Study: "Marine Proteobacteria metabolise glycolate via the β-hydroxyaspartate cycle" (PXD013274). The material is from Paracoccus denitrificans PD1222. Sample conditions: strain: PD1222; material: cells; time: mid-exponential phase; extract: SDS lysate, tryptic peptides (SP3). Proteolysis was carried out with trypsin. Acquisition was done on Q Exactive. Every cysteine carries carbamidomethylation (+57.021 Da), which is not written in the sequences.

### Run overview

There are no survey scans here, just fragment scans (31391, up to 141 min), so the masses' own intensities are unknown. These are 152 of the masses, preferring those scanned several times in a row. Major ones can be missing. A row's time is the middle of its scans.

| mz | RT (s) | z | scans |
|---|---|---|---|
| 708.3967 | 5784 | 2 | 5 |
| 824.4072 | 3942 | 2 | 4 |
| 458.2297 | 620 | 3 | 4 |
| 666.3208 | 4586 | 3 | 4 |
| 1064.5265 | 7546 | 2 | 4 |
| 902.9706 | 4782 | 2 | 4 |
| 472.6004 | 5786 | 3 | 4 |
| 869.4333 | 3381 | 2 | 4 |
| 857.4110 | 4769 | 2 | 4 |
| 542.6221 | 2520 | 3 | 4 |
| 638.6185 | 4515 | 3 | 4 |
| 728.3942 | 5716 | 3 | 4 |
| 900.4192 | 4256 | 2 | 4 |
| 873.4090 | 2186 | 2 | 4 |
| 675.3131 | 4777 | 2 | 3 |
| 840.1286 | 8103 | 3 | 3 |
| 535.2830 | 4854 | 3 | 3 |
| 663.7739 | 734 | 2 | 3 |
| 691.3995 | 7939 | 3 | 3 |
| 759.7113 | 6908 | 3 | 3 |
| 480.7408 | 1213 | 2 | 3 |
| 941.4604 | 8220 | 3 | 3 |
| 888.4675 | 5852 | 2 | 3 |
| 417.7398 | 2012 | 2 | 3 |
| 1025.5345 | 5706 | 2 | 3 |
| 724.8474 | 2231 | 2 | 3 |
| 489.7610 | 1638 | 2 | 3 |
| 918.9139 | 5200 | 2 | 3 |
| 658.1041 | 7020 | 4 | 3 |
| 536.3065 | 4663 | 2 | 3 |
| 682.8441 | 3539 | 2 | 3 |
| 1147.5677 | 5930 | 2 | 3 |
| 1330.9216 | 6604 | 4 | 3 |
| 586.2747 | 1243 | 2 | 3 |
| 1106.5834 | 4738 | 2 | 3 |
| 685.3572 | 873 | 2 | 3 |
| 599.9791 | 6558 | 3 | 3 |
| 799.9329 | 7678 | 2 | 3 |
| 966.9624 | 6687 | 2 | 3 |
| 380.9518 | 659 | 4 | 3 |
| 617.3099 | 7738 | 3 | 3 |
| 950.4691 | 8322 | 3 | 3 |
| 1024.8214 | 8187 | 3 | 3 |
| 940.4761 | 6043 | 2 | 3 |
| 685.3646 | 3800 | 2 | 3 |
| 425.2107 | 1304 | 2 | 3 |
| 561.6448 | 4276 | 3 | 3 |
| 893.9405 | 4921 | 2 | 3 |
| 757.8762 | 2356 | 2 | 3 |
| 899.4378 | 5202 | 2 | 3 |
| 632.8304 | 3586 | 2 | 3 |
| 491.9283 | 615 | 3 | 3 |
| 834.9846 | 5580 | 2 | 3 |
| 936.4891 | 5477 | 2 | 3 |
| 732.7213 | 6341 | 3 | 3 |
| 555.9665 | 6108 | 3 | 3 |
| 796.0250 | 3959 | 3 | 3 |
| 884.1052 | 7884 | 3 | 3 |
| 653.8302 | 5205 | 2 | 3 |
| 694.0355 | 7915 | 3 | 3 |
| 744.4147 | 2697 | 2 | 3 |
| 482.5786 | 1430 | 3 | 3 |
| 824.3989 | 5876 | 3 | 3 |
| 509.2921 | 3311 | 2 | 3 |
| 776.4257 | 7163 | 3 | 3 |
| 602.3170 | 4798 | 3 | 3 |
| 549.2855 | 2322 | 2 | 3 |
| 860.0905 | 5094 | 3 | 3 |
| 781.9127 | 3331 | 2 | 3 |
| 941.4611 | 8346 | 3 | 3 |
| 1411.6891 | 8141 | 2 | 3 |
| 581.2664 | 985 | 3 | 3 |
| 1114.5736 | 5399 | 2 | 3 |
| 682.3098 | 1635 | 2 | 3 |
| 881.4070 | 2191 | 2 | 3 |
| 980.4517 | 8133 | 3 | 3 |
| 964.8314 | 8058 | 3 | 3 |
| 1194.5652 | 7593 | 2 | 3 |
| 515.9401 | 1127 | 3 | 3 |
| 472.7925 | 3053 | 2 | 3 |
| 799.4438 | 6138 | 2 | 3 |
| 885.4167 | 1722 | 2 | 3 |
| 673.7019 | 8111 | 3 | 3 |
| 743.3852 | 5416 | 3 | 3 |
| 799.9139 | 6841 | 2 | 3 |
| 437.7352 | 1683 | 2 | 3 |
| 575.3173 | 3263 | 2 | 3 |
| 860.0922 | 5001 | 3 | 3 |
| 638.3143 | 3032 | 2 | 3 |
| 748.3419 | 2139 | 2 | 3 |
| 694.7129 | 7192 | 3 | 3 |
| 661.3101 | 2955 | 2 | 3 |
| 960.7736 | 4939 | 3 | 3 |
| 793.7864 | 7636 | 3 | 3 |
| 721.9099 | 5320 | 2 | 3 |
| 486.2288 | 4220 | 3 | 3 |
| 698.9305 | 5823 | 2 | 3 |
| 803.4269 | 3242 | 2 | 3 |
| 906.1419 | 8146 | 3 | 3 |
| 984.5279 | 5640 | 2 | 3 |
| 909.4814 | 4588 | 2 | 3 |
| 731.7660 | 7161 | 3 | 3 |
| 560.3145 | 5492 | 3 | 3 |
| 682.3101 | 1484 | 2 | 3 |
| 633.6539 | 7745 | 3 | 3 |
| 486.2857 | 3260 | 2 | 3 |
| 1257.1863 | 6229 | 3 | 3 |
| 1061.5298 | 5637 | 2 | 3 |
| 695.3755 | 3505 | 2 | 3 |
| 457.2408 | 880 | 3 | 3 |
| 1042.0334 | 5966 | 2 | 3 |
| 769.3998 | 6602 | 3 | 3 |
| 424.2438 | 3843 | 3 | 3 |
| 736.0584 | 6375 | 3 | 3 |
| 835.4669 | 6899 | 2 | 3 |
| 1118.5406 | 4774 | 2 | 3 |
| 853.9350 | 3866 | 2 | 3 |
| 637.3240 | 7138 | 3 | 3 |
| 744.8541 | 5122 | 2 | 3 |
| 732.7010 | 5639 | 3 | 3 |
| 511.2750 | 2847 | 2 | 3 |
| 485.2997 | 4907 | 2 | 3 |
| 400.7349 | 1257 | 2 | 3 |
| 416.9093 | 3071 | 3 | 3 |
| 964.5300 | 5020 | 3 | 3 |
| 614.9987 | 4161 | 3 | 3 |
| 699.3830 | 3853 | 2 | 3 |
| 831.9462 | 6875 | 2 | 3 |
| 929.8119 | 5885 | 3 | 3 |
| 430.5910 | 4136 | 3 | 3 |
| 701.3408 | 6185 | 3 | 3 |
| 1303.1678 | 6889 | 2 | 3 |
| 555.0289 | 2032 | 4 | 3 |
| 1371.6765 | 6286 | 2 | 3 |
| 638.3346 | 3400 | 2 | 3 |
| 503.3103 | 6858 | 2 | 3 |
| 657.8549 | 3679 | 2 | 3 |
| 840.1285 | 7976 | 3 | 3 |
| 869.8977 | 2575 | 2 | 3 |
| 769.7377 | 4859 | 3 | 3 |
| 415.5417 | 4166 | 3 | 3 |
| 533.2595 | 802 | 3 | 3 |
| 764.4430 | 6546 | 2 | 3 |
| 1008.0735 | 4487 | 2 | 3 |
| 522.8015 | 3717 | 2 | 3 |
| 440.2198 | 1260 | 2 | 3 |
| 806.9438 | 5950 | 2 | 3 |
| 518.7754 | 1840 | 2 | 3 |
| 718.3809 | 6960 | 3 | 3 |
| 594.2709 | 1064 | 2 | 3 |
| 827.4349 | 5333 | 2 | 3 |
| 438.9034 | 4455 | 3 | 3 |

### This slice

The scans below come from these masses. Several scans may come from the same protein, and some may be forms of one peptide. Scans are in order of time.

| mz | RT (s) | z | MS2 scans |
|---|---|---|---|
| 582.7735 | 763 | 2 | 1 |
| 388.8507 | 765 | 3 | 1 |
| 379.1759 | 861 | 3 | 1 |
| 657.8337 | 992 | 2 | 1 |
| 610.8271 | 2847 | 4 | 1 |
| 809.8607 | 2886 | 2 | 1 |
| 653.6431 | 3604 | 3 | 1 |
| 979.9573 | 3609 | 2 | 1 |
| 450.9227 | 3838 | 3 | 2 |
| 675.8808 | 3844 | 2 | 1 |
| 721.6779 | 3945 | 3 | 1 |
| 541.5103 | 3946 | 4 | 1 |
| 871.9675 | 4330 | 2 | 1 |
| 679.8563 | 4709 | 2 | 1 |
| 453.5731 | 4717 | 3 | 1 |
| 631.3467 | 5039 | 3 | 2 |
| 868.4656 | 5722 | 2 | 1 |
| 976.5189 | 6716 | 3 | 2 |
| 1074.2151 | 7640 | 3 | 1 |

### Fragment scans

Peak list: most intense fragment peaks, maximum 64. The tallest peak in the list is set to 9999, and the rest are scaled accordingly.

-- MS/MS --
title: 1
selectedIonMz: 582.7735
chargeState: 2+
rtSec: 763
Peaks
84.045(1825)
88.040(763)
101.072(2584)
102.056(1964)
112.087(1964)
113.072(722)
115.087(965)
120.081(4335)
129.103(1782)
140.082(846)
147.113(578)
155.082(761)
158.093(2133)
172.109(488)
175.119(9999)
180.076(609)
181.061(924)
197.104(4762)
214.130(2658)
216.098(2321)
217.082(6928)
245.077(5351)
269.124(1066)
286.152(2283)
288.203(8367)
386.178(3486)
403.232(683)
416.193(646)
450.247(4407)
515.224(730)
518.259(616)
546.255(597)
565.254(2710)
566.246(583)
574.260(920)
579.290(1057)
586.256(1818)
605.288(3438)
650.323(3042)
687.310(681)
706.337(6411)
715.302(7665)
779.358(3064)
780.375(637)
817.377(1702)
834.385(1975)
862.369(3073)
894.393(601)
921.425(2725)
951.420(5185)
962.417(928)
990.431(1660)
First choice: GRGDEAEFQR (secure)
Peak assignments:
| m/z | ion |
|---|---|
| 84.045 | imm. E-H2O |
| 88.040 | imm. D |
| 101.072 | imm. Q |
| 102.056 | imm. E |
| 112.087 | imm. R-NH3 |
| 120.081 | imm. F |
| 158.093 | y1-NH3 |
| 175.119 | y1 |
| 197.104 | b2-NH3 |
| 214.130 | b2 |
| 286.152 | y2-NH3 |
| 386.178 | b4 |
| 450.247 | y3 |
| 515.224 | b5 |
| 574.260 | p-NH3(2+) |
| 579.290 | y4 |
| 586.256 | b6 |
| 650.323 | y5 |
| 687.310 | a7 |
| 715.302 | b7 |
| 862.369 | b8 |
| 894.393 | y7 |
| 951.420 | y8 |
| 990.431 | b9 |
Likely co-fragmented peptide: DESQTSDDIR [z=2] - b2 245.077, y2 288.203, y3 403.232, y4 518.259, y5 605.288, y6 706.337, y8 921.425

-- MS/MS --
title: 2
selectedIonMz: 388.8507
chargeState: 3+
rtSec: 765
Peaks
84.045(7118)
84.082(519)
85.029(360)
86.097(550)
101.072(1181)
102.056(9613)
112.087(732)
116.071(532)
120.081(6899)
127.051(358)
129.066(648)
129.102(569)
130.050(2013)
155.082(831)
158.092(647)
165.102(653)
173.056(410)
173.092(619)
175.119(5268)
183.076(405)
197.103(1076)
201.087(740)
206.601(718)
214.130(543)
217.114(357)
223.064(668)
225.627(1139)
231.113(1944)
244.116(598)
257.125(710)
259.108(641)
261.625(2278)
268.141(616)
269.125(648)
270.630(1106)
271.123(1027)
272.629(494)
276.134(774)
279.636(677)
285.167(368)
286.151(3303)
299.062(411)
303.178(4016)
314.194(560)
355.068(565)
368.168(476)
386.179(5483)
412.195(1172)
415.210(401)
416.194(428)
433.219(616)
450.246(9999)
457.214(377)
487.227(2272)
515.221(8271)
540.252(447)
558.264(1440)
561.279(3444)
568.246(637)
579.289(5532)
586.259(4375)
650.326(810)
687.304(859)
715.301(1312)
The same neutral mass as scan 1, at another charge and at about the same time. Shared peaks include that scan's b4, b5, b6, b7, y1, y3, y4 and y5.
First choice: GRGDEAEFQR (secure)
Peak assignments:
| m/z | ion |
|---|---|
| 84.045 | imm. E-H2O |
| 101.072 | imm. Q |
| 102.056 | imm. E |
| 112.087 | imm. R-NH3 |
| 120.081 | imm. F |
| 158.092 | y1-NH3 |
| 173.056 | int. GD |
| 173.092 | int. EA-CO |
| 175.119 | y1 |
| 183.076 | int. EA-H2O |
| 197.103 | b2-NH3 |
| 201.087 | int. EA |
| 214.130 | b2 |
| 217.114 | y3-NH3(2+) |
| 225.627 | y3(2+) |
| 276.134 | int. FQ |
| 285.167 | y2-H2O |
| 286.151 | y2-NH3 |
| 303.178 | y2 |
| 368.168 | b4-H2O |
| 386.179 | b4 |
| 433.219 | y3-NH3 |
| 450.246 | y3 |
| 487.227 | a5 |
| 515.221 | b5 |
| 558.264 | a6 |
| 561.279 | y4-H2O |
| 568.246 | b6-H2O |
| 579.289 | y4 |
| 586.259 | b6 |
| 650.326 | y5 |
| 687.304 | a7 |
| 715.301 | b7 |

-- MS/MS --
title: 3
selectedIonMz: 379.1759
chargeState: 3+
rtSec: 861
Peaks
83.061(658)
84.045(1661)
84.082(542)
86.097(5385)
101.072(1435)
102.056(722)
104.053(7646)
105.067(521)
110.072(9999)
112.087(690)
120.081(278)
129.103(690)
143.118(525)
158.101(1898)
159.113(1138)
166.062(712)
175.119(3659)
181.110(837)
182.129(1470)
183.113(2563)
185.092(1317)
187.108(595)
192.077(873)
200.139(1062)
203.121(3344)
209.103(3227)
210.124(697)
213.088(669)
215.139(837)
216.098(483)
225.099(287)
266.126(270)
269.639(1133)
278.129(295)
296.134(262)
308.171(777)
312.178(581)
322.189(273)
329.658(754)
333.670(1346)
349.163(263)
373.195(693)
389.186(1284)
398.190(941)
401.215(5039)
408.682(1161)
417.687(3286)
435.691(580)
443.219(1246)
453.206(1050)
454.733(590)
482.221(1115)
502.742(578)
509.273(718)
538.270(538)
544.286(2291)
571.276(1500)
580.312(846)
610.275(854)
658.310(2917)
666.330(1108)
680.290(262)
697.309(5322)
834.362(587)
First choice: MVAHSQCFR (secure)
Peak assignments:
| m/z | ion |
|---|---|
| 84.045 | imm. Q-NH3 |
| 101.072 | imm. Q |
| 104.053 | imm. M |
| 110.072 | imm. H |
| 112.087 | imm. R-NH3 |
| 120.081 | imm. F |
| 175.119 | y1 |
| 181.110 | int. AH-CO |
| 203.121 | a2 |
| 209.103 | int. AH |
| 216.098 | int. SQ |
| 225.099 | int. HS |
| 296.134 | int. AHS |
| 308.171 | int. VAH |
| 322.189 | y2 |
| 349.163 | y5(2+) |
| 408.682 | y6-H2O(2+) |
| 417.687 | y6(2+) |
| 453.206 | y7(2+) |
| 482.221 | y3 |
| 502.742 | y8(2+) |
| 610.275 | y4 |
| 680.290 | y5-NH3 |
| 697.309 | y5 |
| 834.362 | y6 |

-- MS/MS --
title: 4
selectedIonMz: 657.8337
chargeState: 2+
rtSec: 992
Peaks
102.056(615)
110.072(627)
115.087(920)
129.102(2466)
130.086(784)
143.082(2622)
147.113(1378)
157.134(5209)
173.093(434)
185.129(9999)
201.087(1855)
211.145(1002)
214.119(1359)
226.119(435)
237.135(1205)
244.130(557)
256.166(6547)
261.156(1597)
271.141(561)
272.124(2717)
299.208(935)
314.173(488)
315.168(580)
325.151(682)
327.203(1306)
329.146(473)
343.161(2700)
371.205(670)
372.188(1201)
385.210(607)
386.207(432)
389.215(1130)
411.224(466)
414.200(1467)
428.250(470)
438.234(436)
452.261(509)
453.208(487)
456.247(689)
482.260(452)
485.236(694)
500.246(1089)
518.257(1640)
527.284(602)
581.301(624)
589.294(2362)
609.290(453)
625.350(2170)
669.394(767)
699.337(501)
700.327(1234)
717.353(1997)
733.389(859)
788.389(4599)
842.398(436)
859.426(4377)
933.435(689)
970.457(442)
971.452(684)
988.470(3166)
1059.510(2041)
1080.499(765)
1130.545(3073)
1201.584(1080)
First choice: IAAAEAAQAEQNK (secure)
Peak assignments:
| m/z | ion |
|---|---|
| 102.056 | imm. E |
| 115.087 | int. AA-CO |
| 129.102 | y1-H2O |
| 130.086 | y1-NH3 |
| 143.082 | int. AA |
| 147.113 | y1 |
| 157.134 | a2 |
| 173.093 | int. AE-CO |
| 185.129 | b2 |
| 201.087 | int. AE |
| 214.119 | int. AAA |
| 244.130 | y2-NH3 |
| 256.166 | b3 |
| 261.156 | y2 |
| 271.141 | int. AAQ |
| 272.124 | int. AAE |
| 299.208 | a4 |
| 327.203 | b4 |
| 329.146 | int. QAE |
| 343.161 | int. AAAE |
| 371.205 | y3-H2O |
| 372.188 | y3-NH3 |
| 389.215 | y3 |
| 428.250 | a5 |
| 438.234 | b5-H2O |
| 456.247 | b5 |
| 500.246 | y4-H2O |
| 518.257 | y4 |
| 527.284 | b6 |
| 589.294 | y5 |
| 699.337 | y6-H2O |
| 700.327 | y6-NH3 |
| 717.353 | y6 |
| 788.389 | y7 |
| 842.398 | y8-NH3 |
| 859.426 | y8 |
| 970.457 | y9-H2O |
| 971.452 | y9-NH3 |
| 988.470 | y9 |
| 1059.510 | y10 |
| 1130.545 | y11 |
| 1201.584 | y12 |

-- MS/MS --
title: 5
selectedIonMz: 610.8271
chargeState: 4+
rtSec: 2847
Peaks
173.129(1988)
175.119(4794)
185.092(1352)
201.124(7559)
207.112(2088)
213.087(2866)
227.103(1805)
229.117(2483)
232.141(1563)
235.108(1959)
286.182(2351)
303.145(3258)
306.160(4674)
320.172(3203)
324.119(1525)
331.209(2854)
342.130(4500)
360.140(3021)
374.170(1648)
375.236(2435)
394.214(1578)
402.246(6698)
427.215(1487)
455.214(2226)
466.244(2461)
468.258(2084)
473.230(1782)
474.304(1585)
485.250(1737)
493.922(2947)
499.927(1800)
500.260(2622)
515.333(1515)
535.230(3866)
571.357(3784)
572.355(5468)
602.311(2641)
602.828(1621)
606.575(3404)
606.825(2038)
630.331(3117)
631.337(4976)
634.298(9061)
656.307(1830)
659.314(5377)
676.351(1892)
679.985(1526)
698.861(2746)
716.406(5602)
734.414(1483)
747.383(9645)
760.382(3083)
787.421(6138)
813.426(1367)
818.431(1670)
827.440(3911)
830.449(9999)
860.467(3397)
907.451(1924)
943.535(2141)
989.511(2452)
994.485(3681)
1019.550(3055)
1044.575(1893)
First choice: YRPAGGGKPEFVHTLNGSGLAVGR (secure)
Peak assignments:
| m/z | ion |
|---|---|
| 175.119 | y1 |
| 227.103 | int. PE |
| 232.141 | y2 |
| 303.145 | b2-NH3 |
| 320.172 | b2 |
| 331.209 | y3 |
| 374.170 | int. PEF |
| 394.214 | b8(2+) |
| 402.246 | y4 |
| 466.244 | b13(3+) |
| 468.258 | int. PAGGGK |
| 485.250 | int. FVHT |
| 499.927 | b14(3+) |
| 500.260 | b14(3+)+i |
| 515.333 | y5 |
| 572.355 | y6 |
| 602.311 | b6 |
| 606.575 | p-NH3(4+) |
| 606.825 | p-NH3(4+)+i |
| 630.331 | b12(2+) |
| 698.861 | b13(2+) |
| 716.406 | y8 |
| 787.421 | b8 |
| 813.426 | y9-NH3 |
| 818.431 | y16-H2O(2+) |
| 827.440 | y16(2+) |
| 830.449 | y9 |
| 943.535 | y10 |
| 1044.575 | y11 |
Likely co-fragmented peptide: ETEIIVNDMR [z=2] - y2 306.160, b3 360.140, y4 535.230, y5 634.298, y6 747.383, y7 860.467, y8 989.511

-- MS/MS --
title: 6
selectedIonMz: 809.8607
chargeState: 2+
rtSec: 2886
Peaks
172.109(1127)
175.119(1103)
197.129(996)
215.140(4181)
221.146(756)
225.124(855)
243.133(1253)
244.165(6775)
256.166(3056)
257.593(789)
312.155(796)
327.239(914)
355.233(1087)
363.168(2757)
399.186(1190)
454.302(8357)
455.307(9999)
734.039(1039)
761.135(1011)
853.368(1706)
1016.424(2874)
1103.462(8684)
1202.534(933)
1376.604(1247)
First choice: EISSVSYCGDFQAR (probable)
Peak assignments:
| m/z | ion |
|---|---|
| 175.119 | y1 |
| 215.140 | a2 |
| 225.124 | b2-H2O |
| 243.133 | b2 |
| 312.155 | b3-H2O |
| 399.186 | b4-H2O |
| 853.368 | y7 |
| 1016.424 | y8 |
| 1103.462 | y9 |
| 1202.534 | y10 |
| 1376.604 | y12 |

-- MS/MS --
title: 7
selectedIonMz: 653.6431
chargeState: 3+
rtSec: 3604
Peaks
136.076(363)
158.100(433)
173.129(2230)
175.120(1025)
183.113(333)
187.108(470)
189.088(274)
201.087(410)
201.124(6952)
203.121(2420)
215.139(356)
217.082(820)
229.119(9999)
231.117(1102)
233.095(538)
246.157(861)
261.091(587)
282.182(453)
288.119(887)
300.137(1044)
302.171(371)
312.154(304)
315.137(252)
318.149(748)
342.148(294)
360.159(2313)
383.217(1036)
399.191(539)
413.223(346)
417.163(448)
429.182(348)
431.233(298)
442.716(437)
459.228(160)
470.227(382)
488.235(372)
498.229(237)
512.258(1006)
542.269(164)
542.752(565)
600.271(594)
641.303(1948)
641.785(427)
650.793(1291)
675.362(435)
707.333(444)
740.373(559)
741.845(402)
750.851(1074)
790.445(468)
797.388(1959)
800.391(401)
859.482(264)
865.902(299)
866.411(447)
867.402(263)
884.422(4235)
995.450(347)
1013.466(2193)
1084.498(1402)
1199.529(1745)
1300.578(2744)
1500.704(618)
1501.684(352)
First choice: VEMVSITDAESGVEEHAR (secure)
Peak assignments:
| m/z | ion |
|---|---|
| 175.120 | y1 |
| 187.108 | int. VS |
| 189.088 | int. TD-CO |
| 201.087 | int. AE |
| 201.124 | a2 |
| 203.121 | int. MV-CO |
| 215.139 | int. IT |
| 217.082 | int. TD |
| 229.119 | b2 |
| 231.117 | int. MV |
| 233.095 | int. EM-CO |
| 246.157 | y2 |
| 261.091 | int. EM |
| 288.119 | int. TDA |
| 300.137 | int. MVS-H2O |
| 302.171 | int. SIT |
| 312.154 | y5-H2O(2+) |
| 318.149 | int. MVS |
| 342.148 | b3-H2O |
| 360.159 | b3 |
| 383.217 | y3 |
| 417.163 | int. TDAE |
| 431.233 | a4 |
| 442.716 | y8(2+) |
| 459.228 | b4 |
| 498.229 | y9-H2O(2+) |
| 512.258 | y4 |
| 542.752 | y10(2+) |
| 600.271 | y11(2+) |
| 641.303 | y5 |
| 641.785 | y12-H2O(2+) |
| 650.793 | y12(2+) |
| 707.333 | y13(2+) |
| 740.373 | y6 |
| 741.845 | y14-H2O(2+) |
| 750.851 | y14(2+) |
| 797.388 | y7 |
| 800.391 | y15(2+) |
| 865.902 | y16(2+) |
| 866.411 | y8-H2O |
| 867.402 | y8-NH3 |
| 884.422 | y8 |
| 995.450 | y9-H2O |
| 1013.466 | y9 |
| 1084.498 | y10 |
| 1199.529 | y11 |
| 1300.578 | y12 |
| 1500.704 | y14 |

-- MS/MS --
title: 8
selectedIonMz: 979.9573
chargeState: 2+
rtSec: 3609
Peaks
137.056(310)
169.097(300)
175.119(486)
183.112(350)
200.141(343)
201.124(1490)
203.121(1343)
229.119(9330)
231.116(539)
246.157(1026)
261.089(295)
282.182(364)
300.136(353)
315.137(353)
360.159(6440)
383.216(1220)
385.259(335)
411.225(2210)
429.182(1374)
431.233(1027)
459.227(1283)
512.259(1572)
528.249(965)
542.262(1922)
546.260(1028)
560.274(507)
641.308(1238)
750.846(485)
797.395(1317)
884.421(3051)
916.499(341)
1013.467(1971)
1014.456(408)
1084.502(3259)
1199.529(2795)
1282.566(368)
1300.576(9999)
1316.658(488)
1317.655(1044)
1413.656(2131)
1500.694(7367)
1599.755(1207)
The same neutral mass as scan 7, in a different charge state and at about the same time. Shared peaks include scan 7's y7, y8, y9, y10, y11, y12, y14 and y14(2+).
First choice: VEMVSITDAESGVEEHAR (secure)
Peak assignments:
| m/z | ion |
|---|---|
| 175.119 | y1 |
| 201.124 | a2 |
| 203.121 | int. MV-CO |
| 229.119 | b2 |
| 231.116 | int. MV |
| 246.157 | y2 |
| 261.089 | int. EM |
| 360.159 | b3 |
| 383.216 | y3 |
| 431.233 | a4 |
| 459.227 | b4 |
| 512.259 | y4 |
| 528.249 | b5-H2O |
| 546.260 | b5 |
| 750.846 | y14(2+) |
| 797.395 | y7 |
| 884.421 | y8 |
| 1013.467 | y9 |
| 1084.502 | y10 |
| 1199.529 | y11 |
| 1282.566 | y12-H2O |
| 1300.576 | y12 |
| 1413.656 | y13 |
| 1500.694 | y14 |
| 1599.755 | y15 |

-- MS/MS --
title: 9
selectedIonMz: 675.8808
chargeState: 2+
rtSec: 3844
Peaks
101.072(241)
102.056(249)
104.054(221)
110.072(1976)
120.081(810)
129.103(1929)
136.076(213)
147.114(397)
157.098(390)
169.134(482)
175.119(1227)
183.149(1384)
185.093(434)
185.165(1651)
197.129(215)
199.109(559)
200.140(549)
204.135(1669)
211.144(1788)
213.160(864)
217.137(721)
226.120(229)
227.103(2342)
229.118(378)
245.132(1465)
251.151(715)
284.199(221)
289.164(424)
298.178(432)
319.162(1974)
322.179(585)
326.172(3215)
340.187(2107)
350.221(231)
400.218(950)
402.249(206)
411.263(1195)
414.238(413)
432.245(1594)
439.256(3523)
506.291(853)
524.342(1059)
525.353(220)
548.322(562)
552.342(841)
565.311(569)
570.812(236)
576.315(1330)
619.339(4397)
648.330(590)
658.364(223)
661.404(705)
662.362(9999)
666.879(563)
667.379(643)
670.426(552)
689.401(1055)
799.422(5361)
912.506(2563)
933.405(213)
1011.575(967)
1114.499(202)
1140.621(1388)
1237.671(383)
First choice: LPEVLHPYLGGR (secure)
Peak assignments:
| m/z | ion |
|---|---|
| 102.056 | imm. E |
| 110.072 | imm. H |
| 136.076 | imm. Y |
| 175.119 | y1 |
| 183.149 | a2 |
| 185.165 | int. VL-CO |
| 199.109 | int. PE-CO |
| 211.144 | b2 |
| 213.160 | int. VL |
| 227.103 | int. PE |
| 229.118 | int. EV |
| 251.151 | int. LH |
| 289.164 | y3 |
| 322.179 | b3-H2O |
| 326.172 | int. PEV |
| 340.187 | b3 |
| 350.221 | int. VLH |
| 400.218 | y7(2+) |
| 402.249 | y4 |
| 411.263 | a4 |
| 439.256 | b4 |
| 506.291 | y9(2+) |
| 524.342 | a5 |
| 552.342 | b5 |
| 565.311 | y5 |
| 570.812 | y10(2+) |
| 576.315 | int. PEVLH |
| 619.339 | y11(2+) |
| 661.404 | a6 |
| 662.362 | y6 |
| 666.879 | p-H2O(2+) |
| 667.379 | p-H2O(2+)+i |
| 689.401 | b6 |
| 799.422 | y7 |
| 912.506 | y8 |
| 1011.575 | y9 |
| 1140.621 | y10 |
| 1237.671 | y11 |

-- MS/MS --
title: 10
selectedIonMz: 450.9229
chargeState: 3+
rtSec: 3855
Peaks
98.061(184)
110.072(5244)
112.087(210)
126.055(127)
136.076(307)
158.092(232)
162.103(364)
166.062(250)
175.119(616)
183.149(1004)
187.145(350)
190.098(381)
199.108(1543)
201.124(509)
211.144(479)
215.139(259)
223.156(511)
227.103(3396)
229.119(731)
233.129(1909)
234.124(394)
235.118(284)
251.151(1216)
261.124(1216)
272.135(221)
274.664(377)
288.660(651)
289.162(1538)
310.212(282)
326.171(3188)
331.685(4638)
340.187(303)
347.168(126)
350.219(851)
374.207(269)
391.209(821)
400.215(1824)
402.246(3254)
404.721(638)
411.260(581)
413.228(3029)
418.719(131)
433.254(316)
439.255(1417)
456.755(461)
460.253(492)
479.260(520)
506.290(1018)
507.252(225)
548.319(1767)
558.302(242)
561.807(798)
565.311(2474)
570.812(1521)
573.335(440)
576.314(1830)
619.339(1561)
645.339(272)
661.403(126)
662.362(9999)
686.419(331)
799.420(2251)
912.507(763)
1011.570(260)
Same neutral mass as scan 9, in a different charge state and at about the same time. The peaks in common include scan 9's y6, y7, y7(2+), y8, y9, y9(2+), y10(2+) and y11(2+).
First choice: LPEVLHPYLGGR (secure)
Peak assignments:
| m/z | ion |
|---|---|
| 110.072 | imm. H |
| 112.087 | imm. R-NH3 |
| 136.076 | imm. Y |
| 158.092 | y1-NH3 |
| 175.119 | y1 |
| 183.149 | a2 |
| 199.108 | int. PE-CO |
| 201.124 | int. EV-CO |
| 211.144 | b2 |
| 223.156 | int. LH-CO |
| 227.103 | int. PE |
| 229.119 | int. EV |
| 233.129 | int. PY-CO |
| 235.118 | int. HP |
| 251.151 | int. LH |
| 261.124 | int. PY |
| 272.135 | y3-NH3 |
| 289.162 | y3 |
| 326.171 | int. PEV |
| 331.685 | y6(2+) |
| 340.187 | b3 |
| 350.219 | int. VLH |
| 374.207 | int. PYL |
| 400.215 | y7(2+) |
| 402.246 | y4 |
| 411.260 | a4 |
| 413.228 | y11(3+) |
| 439.255 | b4 |
| 456.755 | y8(2+) |
| 479.260 | int. EVLH |
| 506.290 | y9(2+) |
| 561.807 | y10-H2O(2+) |
| 565.311 | y5 |
| 570.812 | y10(2+) |
| 576.314 | int. PEVLH |
| 619.339 | y11(2+) |
| 645.339 | y6-NH3 |
| 662.362 | y6 |
| 799.420 | y7 |
| 912.507 | y8 |
| 1011.570 | y9 |

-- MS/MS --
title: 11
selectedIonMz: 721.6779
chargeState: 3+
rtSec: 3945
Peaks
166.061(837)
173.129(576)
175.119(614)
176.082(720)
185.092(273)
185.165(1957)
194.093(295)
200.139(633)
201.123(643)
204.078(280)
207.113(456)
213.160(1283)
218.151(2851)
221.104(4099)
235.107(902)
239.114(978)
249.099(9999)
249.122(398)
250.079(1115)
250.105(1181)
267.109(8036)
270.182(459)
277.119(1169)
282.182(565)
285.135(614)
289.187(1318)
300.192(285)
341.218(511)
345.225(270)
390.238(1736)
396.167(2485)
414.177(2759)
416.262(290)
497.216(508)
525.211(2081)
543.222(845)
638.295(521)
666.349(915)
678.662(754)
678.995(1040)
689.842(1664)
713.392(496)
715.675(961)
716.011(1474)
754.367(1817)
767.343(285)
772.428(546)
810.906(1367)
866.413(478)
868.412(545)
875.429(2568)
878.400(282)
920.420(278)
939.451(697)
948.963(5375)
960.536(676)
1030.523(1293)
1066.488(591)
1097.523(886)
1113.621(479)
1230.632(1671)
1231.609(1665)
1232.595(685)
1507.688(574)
First choice: EHFEIEGVRPGMDFETAAK (secure)
Peak assignments:
| m/z | ion |
|---|---|
| 200.139 | y2-H2O |
| 201.123 | y2-NH3 |
| 218.151 | y2 |
| 239.114 | a2 |
| 249.099 | b2-H2O |
| 249.122 | int. FE-CO |
| 267.109 | b2 |
| 277.119 | int. FE |
| 285.135 | int. HF |
| 289.187 | y3 |
| 390.238 | y4 |
| 396.167 | b3-H2O |
| 414.177 | b3 |
| 525.211 | b4-H2O |
| 543.222 | b4 |
| 638.295 | b5-H2O |
| 666.349 | y6 |
| 678.662 | y18(3+) |
| 678.995 | y18(3+)+i |
| 689.842 | y13(2+) |
| 715.675 | p-H2O(3+) |
| 716.011 | p-NH3(3+) |
| 754.367 | y14(2+) |
| 767.343 | b6-H2O |
| 810.906 | y15(2+) |
| 866.413 | y16-H2O(2+) |
| 875.429 | y16(2+) |
| 878.400 | b15-H2O(2+) |
| 948.963 | y17(2+) |
| 1066.488 | y10 |

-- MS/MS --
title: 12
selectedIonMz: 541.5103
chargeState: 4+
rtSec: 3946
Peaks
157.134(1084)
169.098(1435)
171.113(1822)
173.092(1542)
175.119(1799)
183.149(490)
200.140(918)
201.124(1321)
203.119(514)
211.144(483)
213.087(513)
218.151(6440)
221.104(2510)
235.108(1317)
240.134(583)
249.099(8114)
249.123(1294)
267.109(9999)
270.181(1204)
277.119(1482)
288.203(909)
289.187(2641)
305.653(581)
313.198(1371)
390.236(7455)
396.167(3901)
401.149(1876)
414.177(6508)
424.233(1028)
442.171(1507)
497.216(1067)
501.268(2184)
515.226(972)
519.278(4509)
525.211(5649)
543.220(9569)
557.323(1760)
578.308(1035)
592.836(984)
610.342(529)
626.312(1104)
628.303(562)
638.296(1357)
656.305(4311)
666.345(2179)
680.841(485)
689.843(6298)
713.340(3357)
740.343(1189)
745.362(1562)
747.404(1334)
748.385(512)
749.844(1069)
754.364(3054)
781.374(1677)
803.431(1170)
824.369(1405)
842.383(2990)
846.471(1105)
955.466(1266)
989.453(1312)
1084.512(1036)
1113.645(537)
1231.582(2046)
The same neutral mass as scan 11, at another charge and at about the same time. Shared peaks include that scan's b3, b4, y2, y3, y4, y6, y13(2+) and y14(2+).
First choice: EHFEIEGVRPGMDFETAAK (secure)
Peak assignments:
| m/z | ion |
|---|---|
| 173.092 | int. TA |
| 200.140 | y2-H2O |
| 201.124 | y2-NH3 |
| 218.151 | y2 |
| 249.099 | b2-H2O |
| 249.123 | int. FE-CO |
| 267.109 | b2 |
| 277.119 | int. FE |
| 289.187 | y3 |
| 313.198 | int. GVR |
| 390.236 | y4 |
| 396.167 | b3-H2O |
| 401.149 | int. PGMD |
| 414.177 | b3 |
| 501.268 | y5-H2O |
| 515.226 | a4 |
| 519.278 | y5 |
| 525.211 | b4-H2O |
| 543.220 | b4 |
| 626.312 | b11(2+) |
| 638.296 | b5-H2O |
| 656.305 | b5 |
| 666.345 | y6 |
| 680.841 | y13-H2O(2+) |
| 689.843 | y13(2+) |
| 740.343 | b13-H2O(2+) |
| 745.362 | y14-H2O(2+) |
| 754.364 | y14(2+) |
| 781.374 | y7 |
Likely co-fragmented peptide: GLVALQDDPAAPAVVHAVQHR [z=4] - b2 171.113, y1 175.119, b3 270.181, y5 610.342, y6 747.404, y7 846.471

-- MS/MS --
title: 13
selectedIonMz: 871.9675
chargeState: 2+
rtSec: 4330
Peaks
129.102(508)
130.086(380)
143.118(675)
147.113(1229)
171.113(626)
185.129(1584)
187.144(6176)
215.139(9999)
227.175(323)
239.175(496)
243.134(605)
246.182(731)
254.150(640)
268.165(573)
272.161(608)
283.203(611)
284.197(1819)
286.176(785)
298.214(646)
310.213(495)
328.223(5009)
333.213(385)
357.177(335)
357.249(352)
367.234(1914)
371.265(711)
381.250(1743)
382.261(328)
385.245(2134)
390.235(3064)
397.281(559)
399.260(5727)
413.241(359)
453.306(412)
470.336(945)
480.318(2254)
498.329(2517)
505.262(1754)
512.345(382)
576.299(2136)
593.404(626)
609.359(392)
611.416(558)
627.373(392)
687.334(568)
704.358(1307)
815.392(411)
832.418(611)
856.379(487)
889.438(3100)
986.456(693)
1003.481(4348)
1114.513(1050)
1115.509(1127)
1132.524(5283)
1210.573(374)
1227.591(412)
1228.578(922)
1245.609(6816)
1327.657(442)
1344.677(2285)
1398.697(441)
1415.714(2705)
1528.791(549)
First choice: TLIAVLENGQQADGSVK (secure)
Peak assignments:
| m/z | ion |
|---|---|
| 129.102 | y1-H2O |
| 130.086 | y1-NH3 |
| 143.118 | int. AV-CO |
| 147.113 | y1 |
| 171.113 | int. AV |
| 185.129 | int. IA |
| 187.144 | a2 |
| 215.139 | b2 |
| 227.175 | int. LI |
| 243.134 | int. LE |
| 246.182 | y2 |
| 284.197 | int. IAV |
| 298.214 | int. LIA |
| 310.213 | b3-H2O |
| 328.223 | b3 |
| 333.213 | y3 |
| 357.177 | int. LEN |
| 371.265 | a4 |
| 381.250 | b4-H2O |
| 390.235 | y4 |
| 397.281 | int. LIAV |
| 399.260 | b4 |
| 413.241 | int. AVLE |
| 470.336 | a5 |
| 480.318 | b5-H2O |
| 498.329 | b5 |
| 505.262 | y5 |
| 576.299 | y6 |
| 593.404 | b6-H2O |
| 611.416 | b6 |
| 687.334 | y7-NH3 |
| 704.358 | y7 |
| 815.392 | y8-NH3 |
| 832.418 | y8 |
| 889.438 | y9 |
| 986.456 | y10-NH3 |
| 1003.481 | y10 |
| 1114.513 | y11-H2O |
| 1115.509 | y11-H2O+i |
| 1132.524 | y11 |
| 1227.591 | y12-H2O |
| 1228.578 | y12-NH3 |
| 1245.609 | y12 |
| 1327.657 | y13-NH3 |
| 1344.677 | y13 |
| 1398.697 | y14-NH3 |
| 1415.714 | y14 |
| 1528.791 | y15 |

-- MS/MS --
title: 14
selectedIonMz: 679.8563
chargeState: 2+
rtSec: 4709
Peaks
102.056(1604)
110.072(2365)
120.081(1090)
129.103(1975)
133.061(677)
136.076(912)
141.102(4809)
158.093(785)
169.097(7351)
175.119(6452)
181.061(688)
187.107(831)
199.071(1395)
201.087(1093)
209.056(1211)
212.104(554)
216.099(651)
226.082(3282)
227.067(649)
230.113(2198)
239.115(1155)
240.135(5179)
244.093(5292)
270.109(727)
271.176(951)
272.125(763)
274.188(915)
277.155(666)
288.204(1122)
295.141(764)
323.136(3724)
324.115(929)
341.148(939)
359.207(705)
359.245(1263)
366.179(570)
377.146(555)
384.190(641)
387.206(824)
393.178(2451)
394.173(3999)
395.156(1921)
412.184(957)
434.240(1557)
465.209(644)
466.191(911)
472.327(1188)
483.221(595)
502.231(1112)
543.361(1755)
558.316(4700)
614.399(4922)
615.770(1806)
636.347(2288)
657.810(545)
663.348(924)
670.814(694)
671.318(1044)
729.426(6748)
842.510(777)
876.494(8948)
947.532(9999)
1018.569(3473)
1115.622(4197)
First choice: ENPAAFDAALALR (secure)
Peak assignments:
| m/z | ion |
|---|---|
| 102.056 | a1 |
| 120.081 | imm. F |
| 141.102 | int. PA-CO |
| 158.093 | y1-NH3 |
| 169.097 | int. PA |
| 175.119 | y1 |
| 212.104 | int. NP |
| 216.099 | a2 |
| 226.082 | b2-H2O |
| 227.067 | b2-NH3 |
| 240.135 | int. PAA |
| 244.093 | b2 |
| 271.176 | y2-NH3 |
| 288.204 | y2 |
| 323.136 | b3-H2O |
| 341.148 | b3 |
| 384.190 | a4 |
| 387.206 | int. PAAF |
| 394.173 | b4-H2O |
| 395.156 | b4-NH3 |
| 412.184 | b4 |
| 465.209 | b5-H2O |
| 466.191 | b5-NH3 |
| 472.327 | y4 |
| 483.221 | b5 |
| 502.231 | int. PAAFD |
| 543.361 | y5 |
| 558.316 | y11(2+) |
| 614.399 | y6 |
| 729.426 | y7 |
| 876.494 | y8 |
| 947.532 | y9 |
| 1018.569 | y10 |
| 1115.622 | y11 |

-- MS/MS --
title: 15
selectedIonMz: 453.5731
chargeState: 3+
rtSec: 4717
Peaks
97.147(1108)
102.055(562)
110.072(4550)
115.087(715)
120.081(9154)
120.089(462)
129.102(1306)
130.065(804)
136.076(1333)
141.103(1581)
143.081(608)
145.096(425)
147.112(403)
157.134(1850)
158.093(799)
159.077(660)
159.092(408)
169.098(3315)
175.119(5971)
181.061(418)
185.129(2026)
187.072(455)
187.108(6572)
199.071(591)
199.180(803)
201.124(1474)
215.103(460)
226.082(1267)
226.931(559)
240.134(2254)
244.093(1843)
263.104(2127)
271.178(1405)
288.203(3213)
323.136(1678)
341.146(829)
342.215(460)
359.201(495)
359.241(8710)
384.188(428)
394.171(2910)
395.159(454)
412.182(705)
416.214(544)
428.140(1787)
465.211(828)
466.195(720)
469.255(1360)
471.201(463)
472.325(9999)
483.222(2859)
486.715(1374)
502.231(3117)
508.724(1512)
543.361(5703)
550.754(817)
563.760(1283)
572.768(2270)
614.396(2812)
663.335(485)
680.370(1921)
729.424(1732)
Same neutral mass as scan 14, at another charge and at about the same time. Recurring here: that scan's b4, b5, y1, y2, y4, y5, y6 and y7.
First choice: ENPAAFDAALALR (secure)
Peak assignments:
| m/z | ion |
|---|---|
| 102.055 | a1 |
| 115.087 | int. AA-CO |
| 120.081 | imm. F |
| 141.103 | int. PA-CO |
| 143.081 | int. AA |
| 157.134 | int. AL-CO |
| 158.093 | y1-NH3 |
| 159.077 | int. DA-CO |
| 169.098 | int. PA |
| 175.119 | y1 |
| 185.129 | int. AL |
| 187.072 | int. DA |
| 226.082 | b2-H2O |
| 240.134 | int. PAA |
| 244.093 | b2 |
| 263.104 | int. FD |
| 271.178 | y2-NH3 |
| 288.203 | y2 |
| 323.136 | b3-H2O |
| 341.146 | b3 |
| 342.215 | y3-NH3 |
| 359.241 | y3 |
| 384.188 | a4 |
| 394.171 | b4-H2O |
| 395.159 | b4-NH3 |
| 412.182 | b4 |
| 465.211 | b5-H2O |
| 466.195 | b5-NH3 |
| 472.325 | y4 |
| 483.222 | b5 |
| 502.231 | int. PAAFD |
| 543.361 | y5 |
| 614.396 | y6 |
| 729.424 | y7 |

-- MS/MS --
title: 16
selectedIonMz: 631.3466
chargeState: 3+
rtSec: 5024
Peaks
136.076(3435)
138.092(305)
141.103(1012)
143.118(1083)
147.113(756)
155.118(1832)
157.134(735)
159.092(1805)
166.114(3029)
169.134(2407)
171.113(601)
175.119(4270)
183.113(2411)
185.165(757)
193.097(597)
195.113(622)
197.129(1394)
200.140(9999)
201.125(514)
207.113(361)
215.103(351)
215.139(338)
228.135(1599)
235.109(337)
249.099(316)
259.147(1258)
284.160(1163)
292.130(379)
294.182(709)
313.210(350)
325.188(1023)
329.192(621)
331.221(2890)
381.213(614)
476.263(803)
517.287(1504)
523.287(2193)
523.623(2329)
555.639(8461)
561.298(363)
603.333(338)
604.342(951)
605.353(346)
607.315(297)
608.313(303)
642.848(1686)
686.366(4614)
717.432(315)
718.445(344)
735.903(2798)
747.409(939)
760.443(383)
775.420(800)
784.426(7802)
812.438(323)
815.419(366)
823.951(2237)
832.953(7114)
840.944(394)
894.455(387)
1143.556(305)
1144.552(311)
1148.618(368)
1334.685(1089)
First choice: NLPPVSPEILSLDADRR (secure)
Peak assignments:
| m/z | ion |
|---|---|
| 166.114 | y2(2+) |
| 169.134 | int. PV-CO |
| 175.119 | y1 |
| 183.113 | int. LS-H2O |
| 195.113 | int. PP |
| 197.129 | int. PV |
| 200.140 | a2 |
| 201.125 | int. LS |
| 228.135 | b2 |
| 259.147 | y4(2+) |
| 284.160 | int. PVS |
| 294.182 | int. PPV |
| 313.210 | y2-H2O |
| 325.188 | b3 |
| 331.221 | y2 |
| 381.213 | int. PPVS |
| 517.287 | y4 |
| 523.287 | y14(3+) |
| 523.623 | y14(3+)+i |
| 555.639 | y15(3+) |
| 642.848 | y11(2+) |
| 686.366 | y12(2+) |
| 735.903 | y13(2+) |
| 775.420 | y14-H2O(2+) |
| 784.426 | y14(2+) |
| 823.951 | y15-H2O(2+) |
| 832.953 | y15(2+) |

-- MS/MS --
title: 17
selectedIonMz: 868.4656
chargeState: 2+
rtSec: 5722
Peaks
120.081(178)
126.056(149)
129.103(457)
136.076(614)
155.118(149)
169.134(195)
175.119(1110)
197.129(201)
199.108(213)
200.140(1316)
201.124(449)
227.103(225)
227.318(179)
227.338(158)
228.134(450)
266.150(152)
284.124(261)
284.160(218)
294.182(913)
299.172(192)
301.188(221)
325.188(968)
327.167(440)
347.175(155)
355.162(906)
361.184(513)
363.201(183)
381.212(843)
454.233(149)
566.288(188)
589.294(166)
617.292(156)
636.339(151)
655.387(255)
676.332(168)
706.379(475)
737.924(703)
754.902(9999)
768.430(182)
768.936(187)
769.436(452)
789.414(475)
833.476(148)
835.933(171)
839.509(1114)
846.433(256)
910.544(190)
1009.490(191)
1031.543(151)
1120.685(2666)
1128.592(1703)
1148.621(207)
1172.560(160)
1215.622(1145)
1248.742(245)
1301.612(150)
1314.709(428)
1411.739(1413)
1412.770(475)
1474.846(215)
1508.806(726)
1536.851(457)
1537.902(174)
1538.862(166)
Compared with scan 16, the neutral mass is about 156.10 Da lighter. The peaks in common include scan 16's b2, b3 and y1. Shifted by that mass, divided by the ion's charge: scan 16's y4 to 361.184 (y3 here), y14(2+) to 706.379 (y13(2+) here), y15(2+) to 754.902 (y14(2+) here).
First choice: NLPPVSPEILSLDADR (secure)
Peak assignments:
| m/z | ion |
|---|---|
| 169.134 | int. PV-CO |
| 175.119 | y1 |
| 197.129 | int. PV |
| 199.108 | int. PE-CO |
| 200.140 | a2 |
| 201.124 | int. LS |
| 227.103 | int. PE |
| 228.134 | b2 |
| 266.150 | int. PVS-H2O |
| 284.160 | int. PVS |
| 294.182 | int. PPV |
| 325.188 | b3 |
| 361.184 | y3 |
| 381.212 | int. PPVS |
| 589.294 | y5 |
| 676.332 | y6 |
| 706.379 | y13(2+) |
| 754.902 | y14(2+) |
| 789.414 | y7 |
| 1031.543 | y9 |
| 1128.592 | y10 |
| 1215.622 | y11 |
| 1314.709 | y12 |
| 1411.739 | y13 |
| 1508.806 | y14 |
Likely co-fragmented peptide: VYPEGAPLAPVIGNIAR [z=2] - b6 617.292, y8 839.509, y9 910.544, y11 1120.685, y13 1248.742, y15 1474.846

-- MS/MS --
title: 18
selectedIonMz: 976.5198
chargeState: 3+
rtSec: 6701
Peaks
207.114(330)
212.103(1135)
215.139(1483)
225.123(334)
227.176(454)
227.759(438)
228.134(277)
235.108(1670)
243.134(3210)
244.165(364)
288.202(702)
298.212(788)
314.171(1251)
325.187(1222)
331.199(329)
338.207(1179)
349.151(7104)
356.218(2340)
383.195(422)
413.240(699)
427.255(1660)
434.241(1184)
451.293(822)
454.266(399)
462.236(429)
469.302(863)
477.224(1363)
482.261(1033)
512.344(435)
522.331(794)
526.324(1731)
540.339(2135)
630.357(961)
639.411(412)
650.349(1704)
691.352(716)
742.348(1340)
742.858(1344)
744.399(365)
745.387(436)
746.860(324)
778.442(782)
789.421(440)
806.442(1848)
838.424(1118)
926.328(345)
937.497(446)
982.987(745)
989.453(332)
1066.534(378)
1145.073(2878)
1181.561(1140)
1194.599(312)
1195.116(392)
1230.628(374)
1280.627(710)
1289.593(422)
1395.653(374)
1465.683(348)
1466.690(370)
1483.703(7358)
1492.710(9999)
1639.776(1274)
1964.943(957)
First choice: ELLLAVPNLPLDGVPPGKDEDDNVEIR (secure)
Peak assignments:
| m/z | ion |
|---|---|
| 212.103 | int. PN |
| 215.139 | a2 |
| 225.123 | b2-H2O |
| 227.176 | int. LL |
| 228.134 | int. NL |
| 243.134 | b2 |
| 288.202 | y2 |
| 298.212 | int. LLA |
| 325.187 | int. PNL |
| 338.207 | b3-H2O |
| 356.218 | b3 |
| 383.195 | int. PLDG |
| 451.293 | b4-H2O |
| 469.302 | b4 |
| 482.261 | int. PLDGV |
| 512.344 | a5 |
| 522.331 | b5-H2O |
| 540.339 | b5 |
| 630.357 | y5 |
| 639.411 | b6 |
| 650.349 | int. PNLPLD |
| 742.348 | y13(2+) |
| 745.387 | y6 |
| 982.987 | y18(2+) |
| 989.453 | y8 |
| 1145.073 | y21(2+) |
| 1194.599 | y22(2+) |
| 1289.593 | y11 |
| 1465.683 | y13-H2O |
| 1466.690 | y13-NH3 |
| 1483.703 | y13 |
| 1639.776 | y15 |
| 1964.943 | y18 |
Likely co-fragmented peptide: YANLPDVDEVFTIGMNR [z=2] - b2 235.108, b3 349.151, b4 462.236, y4 477.224, y6 691.352, y7 838.424, y8 937.497, y9 1066.534, y10 1181.561, y11 1280.627, y12 1395.653, y13 1492.710

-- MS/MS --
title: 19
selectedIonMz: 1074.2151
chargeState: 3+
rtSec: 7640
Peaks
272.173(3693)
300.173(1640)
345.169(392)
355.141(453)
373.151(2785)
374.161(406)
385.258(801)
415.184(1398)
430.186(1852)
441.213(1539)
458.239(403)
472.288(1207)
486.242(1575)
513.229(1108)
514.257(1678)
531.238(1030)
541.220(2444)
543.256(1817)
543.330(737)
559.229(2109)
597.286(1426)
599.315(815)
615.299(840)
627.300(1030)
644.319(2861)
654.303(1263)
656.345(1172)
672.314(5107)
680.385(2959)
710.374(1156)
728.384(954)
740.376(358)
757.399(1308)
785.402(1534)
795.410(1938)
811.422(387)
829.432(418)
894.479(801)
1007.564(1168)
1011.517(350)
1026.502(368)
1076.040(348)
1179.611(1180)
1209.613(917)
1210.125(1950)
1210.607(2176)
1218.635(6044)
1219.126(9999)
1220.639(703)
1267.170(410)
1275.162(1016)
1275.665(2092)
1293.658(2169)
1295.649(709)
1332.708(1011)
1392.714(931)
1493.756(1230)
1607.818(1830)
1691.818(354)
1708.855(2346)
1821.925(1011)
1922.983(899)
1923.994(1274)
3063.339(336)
First choice: EGWWLIPTSEVTLTNTVNGDLVDHASLPR (secure)
Peak assignments:
| m/z | ion |
|---|---|
| 272.173 | y2 |
| 300.173 | int. WL |
| 355.141 | b3-H2O |
| 373.151 | b3 |
| 385.258 | y3 |
| 415.184 | int. PTSE |
| 430.186 | int. GWW |
| 472.288 | y4 |
| 531.238 | a4 |
| 541.220 | b4-H2O |
| 543.330 | y5 |
| 559.229 | b4 |
| 615.299 | int. PTSEVT |
| 644.319 | a5 |
| 654.303 | b5-H2O |
| 672.314 | b5 |
| 680.385 | y6 |
| 757.399 | a6 |
| 785.402 | b6 |
| 795.410 | y7 |
| 894.479 | y8 |
| 1007.564 | y9 |
| 1011.517 | y19(2+) |
| 1076.040 | y20(2+) |
| 1179.611 | y11 |
| 1209.613 | y23-H2O(2+) |
| 1210.125 | y23-NH3(2+) |
| 1218.635 | y23(2+) |
| 1219.126 | y23(2+)+i |
| 1275.162 | y24(2+) |
| 1275.665 | y12-H2O |
| 1293.658 | y12 |
| 1392.714 | y13 |
| 1493.756 | y14 |
| 1607.818 | y15 |
| 1691.818 | y16-NH3 |
| 1708.855 | y16 |
| 1821.925 | y17 |
| 1922.983 | y18 |
| 1923.994 | y18+i |

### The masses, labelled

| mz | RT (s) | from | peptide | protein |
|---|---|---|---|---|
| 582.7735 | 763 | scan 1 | GRGDEAEFQR | serS |
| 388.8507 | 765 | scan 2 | GRGDEAEFQR | serS |
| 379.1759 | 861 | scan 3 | MVAHSQCFR | serS |
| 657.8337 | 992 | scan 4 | IAAAEAAQAEQNK | serS |
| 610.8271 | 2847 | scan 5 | YRPAGGGKPEFVHTLNGSGLAVGR | serS |
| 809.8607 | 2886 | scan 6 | EISSVSYCGDFQAR | serS |
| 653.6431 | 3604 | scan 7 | VEMVSITDAESGVEEHAR | serS |
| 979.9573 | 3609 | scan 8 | VEMVSITDAESGVEEHAR | serS |
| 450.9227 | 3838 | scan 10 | LPEVLHPYLGGR | serS |
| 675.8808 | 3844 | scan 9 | LPEVLHPYLGGR | serS |
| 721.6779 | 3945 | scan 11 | EHFEIEGVRPGMDFETAAK | serS |
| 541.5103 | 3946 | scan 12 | EHFEIEGVRPGMDFETAAK | serS |
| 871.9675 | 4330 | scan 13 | TLIAVLENGQQADGSVK | serS |
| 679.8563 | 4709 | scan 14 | ENPAAFDAALALR | serS |
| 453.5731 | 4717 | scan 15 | ENPAAFDAALALR | serS |
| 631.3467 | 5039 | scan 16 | NLPPVSPEILSLDADRR | serS |
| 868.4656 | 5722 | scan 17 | NLPPVSPEILSLDADR | serS |
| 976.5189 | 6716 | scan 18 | ELLLAVPNLPLDGVPPGKDEDDNVEIR | serS |
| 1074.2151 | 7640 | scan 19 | EGWWLIPTSEVTLTNTVNGDLVDHASLPR | serS |

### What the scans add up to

- Scans 1, 2, 3, 4, 5, 6, 7, 8, 9, 10, 11, 12, 13, 14, 15, 16, 17, 18 and 19: 14 peptides of Serine--tRNA ligase (serS, A1B4S2). These scans cover residues 9-38, 41-53, 63-72, 100-126, 140-158, 224-252, 254-262, 284-301, 349-362 and 368-420 of its 430 residues.